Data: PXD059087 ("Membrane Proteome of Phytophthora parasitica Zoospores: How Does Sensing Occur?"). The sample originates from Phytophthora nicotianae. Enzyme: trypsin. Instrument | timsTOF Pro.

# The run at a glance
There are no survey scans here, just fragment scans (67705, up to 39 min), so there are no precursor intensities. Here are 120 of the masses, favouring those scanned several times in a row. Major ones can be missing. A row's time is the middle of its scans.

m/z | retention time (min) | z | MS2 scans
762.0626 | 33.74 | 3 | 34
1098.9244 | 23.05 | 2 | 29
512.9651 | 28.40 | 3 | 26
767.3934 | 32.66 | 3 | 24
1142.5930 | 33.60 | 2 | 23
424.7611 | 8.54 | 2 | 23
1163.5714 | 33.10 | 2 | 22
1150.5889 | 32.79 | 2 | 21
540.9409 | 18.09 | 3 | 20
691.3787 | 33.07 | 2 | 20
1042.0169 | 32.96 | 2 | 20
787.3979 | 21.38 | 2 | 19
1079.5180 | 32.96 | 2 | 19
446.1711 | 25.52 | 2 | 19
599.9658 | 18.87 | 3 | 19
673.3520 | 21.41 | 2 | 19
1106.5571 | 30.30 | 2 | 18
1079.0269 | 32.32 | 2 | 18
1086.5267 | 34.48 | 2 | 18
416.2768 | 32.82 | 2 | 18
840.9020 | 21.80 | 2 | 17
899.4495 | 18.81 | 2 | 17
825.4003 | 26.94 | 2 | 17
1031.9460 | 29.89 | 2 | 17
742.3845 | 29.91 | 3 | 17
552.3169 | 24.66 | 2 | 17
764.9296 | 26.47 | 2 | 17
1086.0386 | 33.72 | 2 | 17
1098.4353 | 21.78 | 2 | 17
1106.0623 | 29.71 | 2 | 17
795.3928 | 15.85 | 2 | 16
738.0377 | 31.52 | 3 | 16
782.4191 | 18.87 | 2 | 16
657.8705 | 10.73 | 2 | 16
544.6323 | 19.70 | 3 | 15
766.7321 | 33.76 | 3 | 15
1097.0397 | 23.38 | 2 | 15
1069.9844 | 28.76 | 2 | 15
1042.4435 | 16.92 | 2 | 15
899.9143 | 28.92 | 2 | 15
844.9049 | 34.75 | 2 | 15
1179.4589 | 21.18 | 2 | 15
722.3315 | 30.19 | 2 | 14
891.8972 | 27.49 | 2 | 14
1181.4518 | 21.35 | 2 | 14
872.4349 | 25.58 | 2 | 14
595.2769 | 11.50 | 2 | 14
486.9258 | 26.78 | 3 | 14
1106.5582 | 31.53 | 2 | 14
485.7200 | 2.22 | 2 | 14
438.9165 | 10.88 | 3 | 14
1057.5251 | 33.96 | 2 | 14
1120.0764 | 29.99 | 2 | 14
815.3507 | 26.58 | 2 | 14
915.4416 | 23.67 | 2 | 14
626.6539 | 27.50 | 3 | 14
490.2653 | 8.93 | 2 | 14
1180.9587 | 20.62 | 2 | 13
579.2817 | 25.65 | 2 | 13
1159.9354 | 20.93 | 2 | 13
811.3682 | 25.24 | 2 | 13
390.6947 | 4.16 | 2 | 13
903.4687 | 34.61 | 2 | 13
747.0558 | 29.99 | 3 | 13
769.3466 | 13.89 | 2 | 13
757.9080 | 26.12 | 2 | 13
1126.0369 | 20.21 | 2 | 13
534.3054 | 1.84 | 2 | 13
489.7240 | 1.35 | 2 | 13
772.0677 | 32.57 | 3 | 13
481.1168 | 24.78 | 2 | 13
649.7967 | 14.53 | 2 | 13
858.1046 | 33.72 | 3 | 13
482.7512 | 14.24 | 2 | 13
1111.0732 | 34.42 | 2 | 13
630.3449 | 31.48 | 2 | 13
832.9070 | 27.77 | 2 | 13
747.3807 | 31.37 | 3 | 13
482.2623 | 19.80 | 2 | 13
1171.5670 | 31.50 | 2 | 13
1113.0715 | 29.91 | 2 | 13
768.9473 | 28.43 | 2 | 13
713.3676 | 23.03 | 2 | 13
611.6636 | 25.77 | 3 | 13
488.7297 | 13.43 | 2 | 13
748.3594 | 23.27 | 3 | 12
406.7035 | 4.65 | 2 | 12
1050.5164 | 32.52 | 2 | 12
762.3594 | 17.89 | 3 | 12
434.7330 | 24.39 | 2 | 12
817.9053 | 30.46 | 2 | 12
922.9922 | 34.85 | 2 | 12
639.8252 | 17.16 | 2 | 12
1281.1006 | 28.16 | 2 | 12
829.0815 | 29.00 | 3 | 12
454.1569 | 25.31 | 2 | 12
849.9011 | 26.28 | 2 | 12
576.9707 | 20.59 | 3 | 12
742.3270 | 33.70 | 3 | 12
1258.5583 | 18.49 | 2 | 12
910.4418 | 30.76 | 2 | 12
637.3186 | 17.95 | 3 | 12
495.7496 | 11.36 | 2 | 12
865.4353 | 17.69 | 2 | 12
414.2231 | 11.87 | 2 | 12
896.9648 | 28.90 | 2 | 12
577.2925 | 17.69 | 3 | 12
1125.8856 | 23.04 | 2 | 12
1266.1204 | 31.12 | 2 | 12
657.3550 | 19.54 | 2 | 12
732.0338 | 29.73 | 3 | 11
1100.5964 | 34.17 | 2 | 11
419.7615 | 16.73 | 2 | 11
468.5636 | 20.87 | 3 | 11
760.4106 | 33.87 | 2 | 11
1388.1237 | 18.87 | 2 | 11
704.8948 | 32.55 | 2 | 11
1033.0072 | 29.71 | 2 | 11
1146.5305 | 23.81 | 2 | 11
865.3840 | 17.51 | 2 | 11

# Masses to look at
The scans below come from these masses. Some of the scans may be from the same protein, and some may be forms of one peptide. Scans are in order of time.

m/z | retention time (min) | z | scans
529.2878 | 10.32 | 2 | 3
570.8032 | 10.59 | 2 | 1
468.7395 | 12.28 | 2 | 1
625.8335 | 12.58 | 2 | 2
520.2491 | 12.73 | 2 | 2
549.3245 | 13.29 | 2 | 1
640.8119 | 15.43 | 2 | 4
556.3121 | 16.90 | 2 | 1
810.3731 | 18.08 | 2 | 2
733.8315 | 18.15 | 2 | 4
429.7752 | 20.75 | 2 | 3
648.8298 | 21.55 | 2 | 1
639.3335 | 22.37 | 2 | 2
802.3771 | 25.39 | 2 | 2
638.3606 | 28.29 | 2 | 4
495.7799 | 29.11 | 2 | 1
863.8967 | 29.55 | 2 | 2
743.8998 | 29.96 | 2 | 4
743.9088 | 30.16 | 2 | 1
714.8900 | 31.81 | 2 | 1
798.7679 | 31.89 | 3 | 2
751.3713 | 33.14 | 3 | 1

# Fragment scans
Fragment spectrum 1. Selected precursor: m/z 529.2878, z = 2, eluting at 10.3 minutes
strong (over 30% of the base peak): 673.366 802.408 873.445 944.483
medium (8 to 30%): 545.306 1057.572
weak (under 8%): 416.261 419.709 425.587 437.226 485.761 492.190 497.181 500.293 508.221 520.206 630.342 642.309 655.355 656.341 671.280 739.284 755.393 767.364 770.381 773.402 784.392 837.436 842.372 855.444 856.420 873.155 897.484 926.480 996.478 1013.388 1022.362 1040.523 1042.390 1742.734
Proposed peptide: LAAEQEQLR [0.99]
Identified fragments: 416.26 is y3 | 437.23 is y7^2 | 545.31 is y4 | 642.31 is b6 | 655.36 is y5-H2O | 656.34 is y5-NH3 | 673.37 is y5 | 784.39 is y6-H2O | 802.41 is y6 | 856.42 is y7-NH3 | 873.45 is y7 | 926.48 is y8-H2O | 944.48 is y8 | 1057.57 is precursor

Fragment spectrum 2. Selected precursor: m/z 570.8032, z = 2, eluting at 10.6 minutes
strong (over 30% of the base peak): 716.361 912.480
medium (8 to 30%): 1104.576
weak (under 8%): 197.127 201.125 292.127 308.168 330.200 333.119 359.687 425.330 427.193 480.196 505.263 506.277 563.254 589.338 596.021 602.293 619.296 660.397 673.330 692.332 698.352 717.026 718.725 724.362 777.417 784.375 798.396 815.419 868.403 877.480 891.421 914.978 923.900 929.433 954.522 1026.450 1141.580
Proposed peptide: EVPVPNSSSPK [0.99]
Identified fragments: 197.13 is int. VP | 201.13 is a2 | 505.26 is y5 | 506.28 is y10^2 | 619.30 is y6 | 698.35 is y7-H2O | 716.36 is y7 | 798.40 is y8-NH3 | 815.42 is y8 | 912.48 is y9

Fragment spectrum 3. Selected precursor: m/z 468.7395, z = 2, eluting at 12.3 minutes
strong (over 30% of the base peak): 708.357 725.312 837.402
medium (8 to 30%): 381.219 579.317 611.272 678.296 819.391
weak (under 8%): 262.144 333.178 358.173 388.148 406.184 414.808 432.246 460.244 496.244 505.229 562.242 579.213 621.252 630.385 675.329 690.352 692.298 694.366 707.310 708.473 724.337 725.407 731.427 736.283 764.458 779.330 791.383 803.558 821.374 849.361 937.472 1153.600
Proposed peptide: VEEFVADK [0.99]
Identified fragments: 262.14 is y2 | 333.18 is y3 | 432.25 is y4 | 505.23 is b4 | 579.32 is y5 | 675.33 is b6 | 690.35 is y6-H2O | 708.36 is y6 | 819.39 is y7-H2O | 837.40 is y7

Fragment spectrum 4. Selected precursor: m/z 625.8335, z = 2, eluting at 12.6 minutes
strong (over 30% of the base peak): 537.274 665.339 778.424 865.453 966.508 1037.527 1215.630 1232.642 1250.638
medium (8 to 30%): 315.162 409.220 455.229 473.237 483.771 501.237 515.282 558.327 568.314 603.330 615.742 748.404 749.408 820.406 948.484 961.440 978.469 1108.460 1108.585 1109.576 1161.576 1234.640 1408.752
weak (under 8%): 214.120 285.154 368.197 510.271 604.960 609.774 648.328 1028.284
Proposed peptide: AAAATSIQQAYR [0.99]
Identified fragments: 214.12 is b3 | 285.15 is b4 | 368.20 is b5-H2O | 409.22 is y3 | 455.23 is b6-H2O | 473.24 is b6 | 510.27 is y9-H2O^2 | 537.27 is y4 | 568.31 is b7-H2O | 665.34 is y5 | 778.42 is y6 | 865.45 is y7 | 948.48 is y8-H2O | 966.51 is y8 | 1037.53 is y9 | 1108.59 is y10

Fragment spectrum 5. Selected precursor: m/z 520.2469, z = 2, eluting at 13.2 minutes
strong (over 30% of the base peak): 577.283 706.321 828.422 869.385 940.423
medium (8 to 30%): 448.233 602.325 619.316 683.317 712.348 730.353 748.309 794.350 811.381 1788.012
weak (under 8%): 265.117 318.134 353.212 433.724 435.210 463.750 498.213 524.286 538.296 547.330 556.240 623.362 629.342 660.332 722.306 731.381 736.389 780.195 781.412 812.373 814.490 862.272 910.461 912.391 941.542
Proposed peptide: VAYEEIC[+57.0215]R [0.99]
Identified fragments: 448.23 is y3 | 577.28 is y4 | 706.32 is y5 | 869.39 is y6 | 940.42 is y7

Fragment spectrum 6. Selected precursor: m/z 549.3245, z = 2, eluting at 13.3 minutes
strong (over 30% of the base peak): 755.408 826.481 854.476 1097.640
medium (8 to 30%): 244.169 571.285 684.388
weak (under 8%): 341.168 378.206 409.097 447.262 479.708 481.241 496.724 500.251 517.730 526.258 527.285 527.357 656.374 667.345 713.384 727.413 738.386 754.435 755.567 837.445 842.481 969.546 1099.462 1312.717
Proposed peptide: RVEDAIAVPK [0.90]
Identified fragments: 244.17 is y2 | 378.21 is b7^2 | 500.25 is b4 | 527.36 is y5 | 571.29 is b5 | 667.35 is b6-NH3 | 727.41 is a7 | 738.39 is b7-NH3 | 755.41 is b7 | 826.48 is a8 | 837.45 is b8-NH3 | 854.48 is b8 | 1097.64 is precursor

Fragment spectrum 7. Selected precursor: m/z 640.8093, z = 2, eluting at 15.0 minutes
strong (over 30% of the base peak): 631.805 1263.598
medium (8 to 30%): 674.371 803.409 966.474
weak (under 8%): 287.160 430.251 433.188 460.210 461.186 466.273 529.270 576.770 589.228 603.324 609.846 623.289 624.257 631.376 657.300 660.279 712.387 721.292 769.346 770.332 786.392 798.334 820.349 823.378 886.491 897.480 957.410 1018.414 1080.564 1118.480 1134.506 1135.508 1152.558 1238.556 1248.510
Proposed peptide: QWYEAHYGVK [0.99]
Identified fragments: 461.19 is b3-NH3 | 466.27 is y4 | 576.77 is y9^2 | 603.32 is y5 | 631.81 is precursor-H2O^2 | 660.28 is b5-H2O | 674.37 is y6 | 786.39 is y7-NH3 | 798.33 is b6-NH3 | 803.41 is y7 | 966.47 is y8 | 1018.41 is b8-NH3 | 1134.51 is b9 | 1135.51 is y9-NH3 | 1152.56 is y9

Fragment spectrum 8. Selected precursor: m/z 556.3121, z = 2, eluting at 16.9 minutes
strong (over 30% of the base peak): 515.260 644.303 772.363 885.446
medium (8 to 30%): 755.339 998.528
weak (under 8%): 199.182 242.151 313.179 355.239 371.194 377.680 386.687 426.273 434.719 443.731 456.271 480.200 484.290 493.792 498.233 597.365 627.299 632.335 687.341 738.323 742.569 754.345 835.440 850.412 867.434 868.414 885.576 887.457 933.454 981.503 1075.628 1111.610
Proposed peptide: ILLQEPNER [0.99]
Identified fragments: 199.18 is a2 | 242.15 is int. LQ | 355.24 is int. LLQ | 371.19 is int. LQE | 377.68 is y6-H2O^2 | 386.69 is y6^2 | 434.72 is y7-NH3^2 | 498.23 is y4-NH3 | 515.26 is y4 | 597.37 is b5 | 644.30 is y5 | 754.35 is y6-H2O | 755.34 is y6-NH3 | 772.36 is y6 | 867.43 is y7-H2O | 868.41 is y7-NH3 | 885.45 is y7 | 981.50 is y8-NH3 | 998.53 is y8 | 1111.61 is precursor

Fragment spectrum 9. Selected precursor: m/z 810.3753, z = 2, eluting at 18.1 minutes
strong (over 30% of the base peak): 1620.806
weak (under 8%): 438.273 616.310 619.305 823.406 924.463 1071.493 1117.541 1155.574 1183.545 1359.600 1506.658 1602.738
Proposed peptide: IFC[+57.0215]QM[+15.9949]TGFGGTTQR [0.90]
Identified fragments: 619.31 is y6 | 823.41 is y8 | 924.46 is y9 | 1071.49 is y10 | 1359.60 is y12 | 1506.66 is y13

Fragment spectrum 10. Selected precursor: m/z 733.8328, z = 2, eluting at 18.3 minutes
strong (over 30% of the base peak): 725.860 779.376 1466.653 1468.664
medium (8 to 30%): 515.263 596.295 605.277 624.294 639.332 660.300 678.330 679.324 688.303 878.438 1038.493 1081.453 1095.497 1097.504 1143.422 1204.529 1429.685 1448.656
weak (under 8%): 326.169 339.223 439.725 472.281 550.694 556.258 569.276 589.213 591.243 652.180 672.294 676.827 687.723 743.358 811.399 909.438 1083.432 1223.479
Proposed peptide: EELGC[+57.0215]VTYEPNR [0.99]
Identified fragments: 439.73 is y7^2 | 515.26 is y4 | 660.30 is y11-H2O^2 | 678.33 is y5 | 688.30 is b6 | 779.38 is y6 | 878.44 is y7 | 1081.45 is b9 | 1095.50 is y9

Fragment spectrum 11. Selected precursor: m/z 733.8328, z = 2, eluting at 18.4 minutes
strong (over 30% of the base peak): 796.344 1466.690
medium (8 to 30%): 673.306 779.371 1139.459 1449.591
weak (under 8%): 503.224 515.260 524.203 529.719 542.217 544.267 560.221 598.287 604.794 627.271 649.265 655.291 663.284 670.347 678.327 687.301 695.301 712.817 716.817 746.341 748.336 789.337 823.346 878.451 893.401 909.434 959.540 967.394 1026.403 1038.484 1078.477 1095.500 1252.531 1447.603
The same precursor as scan 10 and at about the same time. The peaks in common include scan 10's y4, y5, y6, y7 and y9.
Proposed peptide: EELGC[+57.0215]VTYEPNR [0.90]
Identified fragments: 515.26 is y4 | 604.79 is y10^2 | 678.33 is y5 | 779.37 is y6 | 789.34 is b7 | 878.45 is y7 | 1038.48 is y8 | 1078.48 is y9-NH3 | 1095.50 is y9

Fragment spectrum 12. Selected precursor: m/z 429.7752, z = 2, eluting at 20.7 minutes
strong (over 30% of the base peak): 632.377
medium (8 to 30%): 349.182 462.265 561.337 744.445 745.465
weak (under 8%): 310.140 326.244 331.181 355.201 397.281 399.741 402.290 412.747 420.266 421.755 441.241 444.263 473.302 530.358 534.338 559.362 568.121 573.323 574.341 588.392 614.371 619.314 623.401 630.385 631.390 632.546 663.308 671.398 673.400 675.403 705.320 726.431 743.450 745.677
Proposed peptide: LLAVISSR [0.99]
Identified fragments: 349.18 is y3 | 397.28 is b4 | 444.26 is y4-H2O | 462.27 is y4 | 561.34 is y5 | 614.37 is y6-H2O | 632.38 is y6 | 745.47 is y7

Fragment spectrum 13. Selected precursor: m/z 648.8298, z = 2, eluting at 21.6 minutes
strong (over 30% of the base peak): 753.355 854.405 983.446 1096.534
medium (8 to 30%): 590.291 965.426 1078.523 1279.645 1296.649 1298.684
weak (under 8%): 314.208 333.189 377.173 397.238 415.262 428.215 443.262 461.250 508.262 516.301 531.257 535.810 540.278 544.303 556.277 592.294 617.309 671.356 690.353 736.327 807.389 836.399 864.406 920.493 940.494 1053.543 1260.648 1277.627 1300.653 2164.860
Proposed peptide: SILETYEQSAR [0.99]
Identified fragments: 314.21 is b3 | 333.19 is y3 | 461.25 is y4 | 516.30 is a5 | 544.30 is b5 | 590.29 is y5 | 736.33 is y6-NH3 | 753.36 is y6 | 836.40 is b7 | 854.41 is y7 | 965.43 is y8-H2O | 983.45 is y8 | 1078.52 is y9-H2O | 1096.53 is y9 | 1296.65 is precursor

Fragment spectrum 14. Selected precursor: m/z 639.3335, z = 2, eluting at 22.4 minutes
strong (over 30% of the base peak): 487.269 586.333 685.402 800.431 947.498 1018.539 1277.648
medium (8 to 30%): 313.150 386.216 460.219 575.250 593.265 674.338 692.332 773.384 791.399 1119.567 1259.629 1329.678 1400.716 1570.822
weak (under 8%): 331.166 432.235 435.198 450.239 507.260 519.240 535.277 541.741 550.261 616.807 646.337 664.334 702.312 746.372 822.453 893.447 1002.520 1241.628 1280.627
Proposed peptide: SATAFDVVTPNR [0.99]
Identified fragments: 313.15 is b4-H2O | 331.17 is b4 | 386.22 is y3 | 460.22 is b5-H2O | 487.27 is y4 | 575.25 is b6-H2O | 586.33 is y5 | 593.27 is b6 | 664.33 is a7 | 685.40 is y6 | 692.33 is b7 | 773.38 is b8-H2O | 791.40 is b8 | 800.43 is y7 | 947.50 is y8 | 1018.54 is y9 | 1119.57 is y10

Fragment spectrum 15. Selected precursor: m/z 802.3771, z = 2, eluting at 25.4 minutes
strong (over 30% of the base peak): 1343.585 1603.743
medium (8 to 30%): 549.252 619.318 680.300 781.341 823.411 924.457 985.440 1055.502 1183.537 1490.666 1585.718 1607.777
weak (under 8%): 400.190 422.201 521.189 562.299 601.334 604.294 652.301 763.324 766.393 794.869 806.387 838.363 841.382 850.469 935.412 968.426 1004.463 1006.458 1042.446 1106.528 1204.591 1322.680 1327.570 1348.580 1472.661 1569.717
Against scan 9, the neutral mass is about 16.00 Da lighter. Shared peaks include that scan's y6, y8 and y9. Shifted by that mass: scan 9's y10 to 1055.50, y12 to 1343.59, y13 to 1490.67.
Proposed peptide: IFC[+57.0215]QMTGFGGTTQR [0.99]
Identified fragments: 521.19 is int. C[+57.0215]QMT | 549.25 is b4 | 562.30 is y5 | 619.32 is y6 | 652.30 is a5 | 680.30 is b5 | 763.32 is b6-H2O | 766.39 is y7 | 781.34 is b6 | 806.39 is y8-NH3 | 823.41 is y8 | 838.36 is b7 | 924.46 is y9 | 985.44 is b8 | 1042.45 is b9 | 1055.50 is y10 | 1343.59 is y12 | 1472.66 is y13-H2O | 1490.67 is y13 | 1603.74 is precursor

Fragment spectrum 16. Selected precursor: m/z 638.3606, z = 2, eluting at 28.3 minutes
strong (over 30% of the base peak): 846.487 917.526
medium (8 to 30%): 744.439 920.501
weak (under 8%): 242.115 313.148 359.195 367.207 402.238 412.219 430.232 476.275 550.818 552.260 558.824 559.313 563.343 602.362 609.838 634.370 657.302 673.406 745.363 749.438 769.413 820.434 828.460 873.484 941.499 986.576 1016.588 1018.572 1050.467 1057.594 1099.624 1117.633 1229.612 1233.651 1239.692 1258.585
Proposed peptide: FAALEAAGVAVTR [0.90]
Identified fragments: 602.36 is y6 | 673.41 is y7 | 744.44 is y8 | 873.48 is y9 | 986.58 is y10 | 1057.59 is y11

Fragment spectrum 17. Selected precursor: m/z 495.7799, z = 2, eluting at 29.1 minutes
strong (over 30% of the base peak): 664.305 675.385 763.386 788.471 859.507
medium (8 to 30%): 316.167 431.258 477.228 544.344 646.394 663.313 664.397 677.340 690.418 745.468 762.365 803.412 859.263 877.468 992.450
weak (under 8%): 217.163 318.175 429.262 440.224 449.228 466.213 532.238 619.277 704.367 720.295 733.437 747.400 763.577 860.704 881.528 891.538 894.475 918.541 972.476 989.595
Proposed peptide: no confident match

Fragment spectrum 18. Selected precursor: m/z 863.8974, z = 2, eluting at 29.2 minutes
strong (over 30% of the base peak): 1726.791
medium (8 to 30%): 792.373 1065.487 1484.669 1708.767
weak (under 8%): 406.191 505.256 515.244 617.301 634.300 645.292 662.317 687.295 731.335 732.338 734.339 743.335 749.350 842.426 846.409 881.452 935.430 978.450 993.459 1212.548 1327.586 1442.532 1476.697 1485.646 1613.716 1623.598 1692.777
Proposed peptide: LETGNFSWGTEVC[+57.0215]AR [0.99]
Identified fragments: 406.19 is y3 | 505.26 is y4 | 515.24 is b5 | 634.30 is y5 | 645.29 is b6-NH3 | 662.32 is b6 | 731.34 is b7-H2O | 749.35 is b7 | 792.37 is y7 | 935.43 is b8 | 978.45 is y8 | 1065.49 is y9 | 1212.55 is y10 | 1484.67 is y13 | 1613.72 is y14 | 1726.79 is precursor

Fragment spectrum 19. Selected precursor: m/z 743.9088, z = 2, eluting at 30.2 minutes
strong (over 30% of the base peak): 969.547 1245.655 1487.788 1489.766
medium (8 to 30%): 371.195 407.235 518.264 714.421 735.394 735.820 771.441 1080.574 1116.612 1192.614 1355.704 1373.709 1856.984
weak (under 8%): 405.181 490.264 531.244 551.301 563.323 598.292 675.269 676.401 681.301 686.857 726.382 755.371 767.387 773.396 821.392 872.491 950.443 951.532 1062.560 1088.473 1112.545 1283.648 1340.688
Proposed peptide: IQEFPTGPPIPYK [0.99]
Identified fragments: 371.20 is b3 | 405.18 is int. QEF | 407.24 is y3 | 490.26 is a4 | 518.26 is b4 | 563.32 is int. PTGPPI | 598.29 is b5-NH3 | 714.42 is y6 | 735.39 is precursor-NH3^2 | 755.37 is b7-H2O | 771.44 is y7 | 773.40 is b7 | 872.49 is y8 | 951.53 is y9-H2O | 969.55 is y9 | 1062.56 is b10-H2O | 1080.57 is b10 | 1116.61 is y10 | 1245.66 is y11 | 1340.69 is b12 | 1355.70 is y12-H2O | 1373.71 is y12

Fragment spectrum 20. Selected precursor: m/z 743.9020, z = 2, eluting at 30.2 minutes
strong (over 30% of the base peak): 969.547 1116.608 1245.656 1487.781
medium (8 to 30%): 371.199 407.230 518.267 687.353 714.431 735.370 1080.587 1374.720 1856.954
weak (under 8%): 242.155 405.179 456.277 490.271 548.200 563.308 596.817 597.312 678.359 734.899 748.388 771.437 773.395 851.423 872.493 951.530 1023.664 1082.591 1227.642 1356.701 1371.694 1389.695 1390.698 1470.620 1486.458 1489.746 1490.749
The same precursor as scan 19 and at about the same time. Shared peaks include scan 19's b10, y3, y6, y7, y8, y9, y10 and y11.
Proposed peptide: IQEFPTGPPIPYK [0.99]
Identified fragments: 242.16 is b2 | 371.20 is b3 | 405.18 is int. QEF | 407.23 is y3 | 490.27 is a4 | 518.27 is b4 | 597.31 is b5-H2O | 678.36 is y12-H2O^2 | 687.35 is y12^2 | 714.43 is y6 | 734.90 is precursor-H2O^2 | 771.44 is y7 | 773.40 is b7 | 872.49 is y8 | 951.53 is y9-H2O | 969.55 is y9 | 1080.59 is b10 | 1116.61 is y10 | 1227.64 is y11-H2O | 1245.66 is y11 | 1356.70 is y12-NH3

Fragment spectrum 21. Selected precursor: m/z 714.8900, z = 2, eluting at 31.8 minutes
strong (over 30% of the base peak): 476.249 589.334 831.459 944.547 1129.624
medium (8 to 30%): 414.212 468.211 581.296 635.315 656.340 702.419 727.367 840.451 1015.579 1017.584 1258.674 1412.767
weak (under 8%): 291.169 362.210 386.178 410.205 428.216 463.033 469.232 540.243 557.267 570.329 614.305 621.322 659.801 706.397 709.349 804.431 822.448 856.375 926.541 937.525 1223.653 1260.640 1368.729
Proposed peptide: AVENALEILGGASGK [0.99]
Identified fragments: 291.17 is y3 | 362.21 is y4 | 428.22 is int. ENAL | 468.21 is b5-NH3 | 476.25 is y6 | 581.30 is b6-NH3 | 589.33 is y7 | 621.32 is y13-NH3^2 | 702.42 is y8 | 709.35 is b7-H2O | 727.37 is b7 | 822.45 is b8-H2O | 831.46 is y9 | 840.45 is b8 | 926.54 is y10-H2O | 944.55 is y10 | 1015.58 is y11 | 1129.62 is y12 | 1258.67 is y13

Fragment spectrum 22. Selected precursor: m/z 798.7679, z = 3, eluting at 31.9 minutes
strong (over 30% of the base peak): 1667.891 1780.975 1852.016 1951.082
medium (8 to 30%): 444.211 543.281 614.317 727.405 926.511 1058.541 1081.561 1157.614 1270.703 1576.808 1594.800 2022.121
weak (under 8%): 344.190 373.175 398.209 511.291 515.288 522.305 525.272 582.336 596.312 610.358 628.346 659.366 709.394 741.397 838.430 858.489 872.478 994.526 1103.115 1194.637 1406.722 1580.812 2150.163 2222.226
Proposed peptide: ATAEAVALPSNVIVGENVHYLAR [0.99]
Identified fragments: 373.18 is b4 | 444.21 is b5 | 511.29 is int. PSNVI | 515.29 is a6 | 522.31 is y4 | 525.27 is b6-H2O | 543.28 is b6 | 596.31 is b7-H2O | 610.36 is int. PSNVIV | 614.32 is b7 | 659.37 is y5 | 709.39 is b8-H2O | 727.41 is b8 | 872.48 is y7 | 926.51 is y17^2 | 1058.54 is y9 | 1157.61 is y10 | 1270.70 is y11 | 1667.89 is y15 | 1780.98 is y16 | 1852.02 is y17 | 1951.08 is y18 | 2022.12 is y19 | 2222.23 is y21

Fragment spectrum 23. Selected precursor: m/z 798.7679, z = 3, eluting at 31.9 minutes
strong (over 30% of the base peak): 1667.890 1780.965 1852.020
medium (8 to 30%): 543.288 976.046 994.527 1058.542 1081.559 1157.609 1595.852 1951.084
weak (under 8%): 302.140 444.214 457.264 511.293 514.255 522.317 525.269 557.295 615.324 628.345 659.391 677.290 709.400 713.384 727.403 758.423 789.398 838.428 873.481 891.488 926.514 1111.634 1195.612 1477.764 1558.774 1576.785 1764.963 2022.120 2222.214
Same precursor as scan 22 and at about the same time. Recurring here: scan 22's y10, y15, y16, y17, y17^2, y18, y19 and y21.
Proposed peptide: ATAEAVALPSNVIVGENVHYLAR [0.90]
Identified fragments: 444.21 is b5 | 511.29 is int. PSNVI | 525.27 is b6-H2O | 543.29 is b6 | 709.40 is b8-H2O | 727.40 is b8 | 758.42 is y6 | 926.51 is y17^2 | 976.05 is y18^2 | 1058.54 is y9 | 1157.61 is y10 | 1667.89 is y15 | 1780.97 is y16 | 1852.02 is y17 | 1951.08 is y18 | 2022.12 is y19 | 2222.21 is y21

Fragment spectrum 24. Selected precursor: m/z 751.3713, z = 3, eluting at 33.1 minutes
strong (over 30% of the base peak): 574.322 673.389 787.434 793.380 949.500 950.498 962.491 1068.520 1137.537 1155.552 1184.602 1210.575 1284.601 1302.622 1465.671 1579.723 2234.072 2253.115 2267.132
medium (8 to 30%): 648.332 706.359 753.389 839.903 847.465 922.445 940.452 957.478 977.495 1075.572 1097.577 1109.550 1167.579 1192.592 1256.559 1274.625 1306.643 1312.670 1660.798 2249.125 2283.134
Proposed peptide: VSPHGDISFQSFYNVVDVNK [0.90]
Identified fragments: 574.32 is y5 | 648.33 is y11-NH3^2 | 673.39 is y6 | 706.36 is b7 | 787.43 is y7 | 793.38 is b8 | 839.90 is b15^2 | 922.45 is b9-H2O | 940.45 is b9 | 950.50 is y8 | 1068.52 is b10 | 1097.58 is y9 | 1137.54 is b11-H2O | 1155.55 is b11 | 1167.58 is y10-NH3 | 1184.60 is y10 | 1274.63 is a12 | 1284.60 is b12-H2O | 1302.62 is b12 | 1312.67 is y11 | 1465.67 is b13 | 1579.72 is b14 | 1660.80 is b15-H2O

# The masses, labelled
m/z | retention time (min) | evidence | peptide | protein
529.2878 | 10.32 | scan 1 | LAAEQEQLR | Myosin motor domain-containing protein (W2MZ64)
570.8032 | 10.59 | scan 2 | EVPVPNSSSPK | AGC/RSK/RSKP90 protein kinase (W2M6R1)
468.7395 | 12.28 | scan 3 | VEEFVADK | Cytochrome c oxidase assembly protein COX11 (A0A0W8D1I8)
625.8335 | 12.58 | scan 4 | AAAATSIQQAYR | Myosin motor domain-containing protein (W2MZ64)
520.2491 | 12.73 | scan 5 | VAYEEIC[+57.0215]R | Myosin motor domain-containing protein (W2MZ64)
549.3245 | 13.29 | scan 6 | RVEDAIAVPK | Uncharacterized protein (W2JJK0)
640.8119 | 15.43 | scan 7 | QWYEAHYGVK | 40S ribosomal protein S8 (W2L8F2)
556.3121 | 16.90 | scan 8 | ILLQEPNER | non-specific serine/threonine protein kinase (A0A0W8BYS8)
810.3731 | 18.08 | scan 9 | IFC[+57.0215]QM[+15.9949]TGFGGTTQR | Cytochrome c oxidase assembly protein COX11 (A0A0W8D1I8)
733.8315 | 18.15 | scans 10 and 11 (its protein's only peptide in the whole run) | EELGC[+57.0215]VTYEPNR | Tubby protein (A0A0W8BY41) (rests on one peptide)
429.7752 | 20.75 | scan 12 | LLAVISSR | 40S ribosomal protein S8 (W2L8F2)
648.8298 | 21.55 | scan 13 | SILETYEQSAR | AGC/RSK/RSKP90 protein kinase (W2M6R1)
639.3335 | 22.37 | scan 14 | SATAFDVVTPNR | non-specific serine/threonine protein kinase (A0A0W8BYS8)
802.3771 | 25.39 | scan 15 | IFC[+57.0215]QMTGFGGTTQR | Cytochrome c oxidase assembly protein COX11 (A0A0W8D1I8)
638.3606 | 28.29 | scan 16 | FAALEAAGVAVTR | Succinate--CoA ligase [ADP-forming] subunit alpha, mitochondrial (W2J410)
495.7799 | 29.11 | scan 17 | no label | -
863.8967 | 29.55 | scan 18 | LETGNFSWGTEVC[+57.0215]AR | 40S ribosomal protein S8 (W2L8F2)
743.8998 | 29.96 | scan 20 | IQEFPTGPPIPYK | Myosin motor domain-containing protein (W2MZ64)
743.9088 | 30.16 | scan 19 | IQEFPTGPPIPYK | Myosin motor domain-containing protein (W2MZ64)
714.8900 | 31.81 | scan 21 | AVENALEILGGASGK | Uncharacterized protein (W2JJK0)
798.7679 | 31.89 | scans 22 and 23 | ATAEAVALPSNVIVGENVHYLAR | Uncharacterized protein (W2JJK0)
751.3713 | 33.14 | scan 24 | VSPHGDISFQSFYNVVDVNK | Uncharacterized protein (W2JJK0)

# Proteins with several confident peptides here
- Scans 1, 4, 5, 19 and 20: 4 peptides of Myosin motor domain-containing protein (L914_13242, W2MZ64). These scans cover residues 755-762, 1027-1035, 1065-1076 and 1264-1276 of its 1535 residues.
- Scans 2 and 13: 2 peptides of AGC/RSK/RSKP90 protein kinase (L914_20497, W2M6R1). These scans cover residues 973-983 and 1015-1025 of its 1559 residues.
- Scans 3, 9 and 15: 2 peptides of Cytochrome c oxidase assembly protein COX11 (AM587_10007783, A0A0W8D1I8). These scans cover residues 235-256 of its 392 residues.
- Scans 6, 21, 22, 23 and 24: 4 peptides of Uncharacterized protein (L916_04159, W2JJK0). These scans cover residues 108-150, 214-223 and 351-365 of its 419 residues.
- Scans 7, 12 and 18: 3 peptides of 40S ribosomal protein S8 (AM587_10011811, W2L8F2). These scans cover residues 60-74, 111-120 and 167-174 of its 205 residues.
- Scans 8 and 14: 2 peptides of non-specific serine/threonine protein kinase (AM587_10015241, A0A0W8BYS8). These scans cover residues 405-413 and 581-592 of its 618 residues.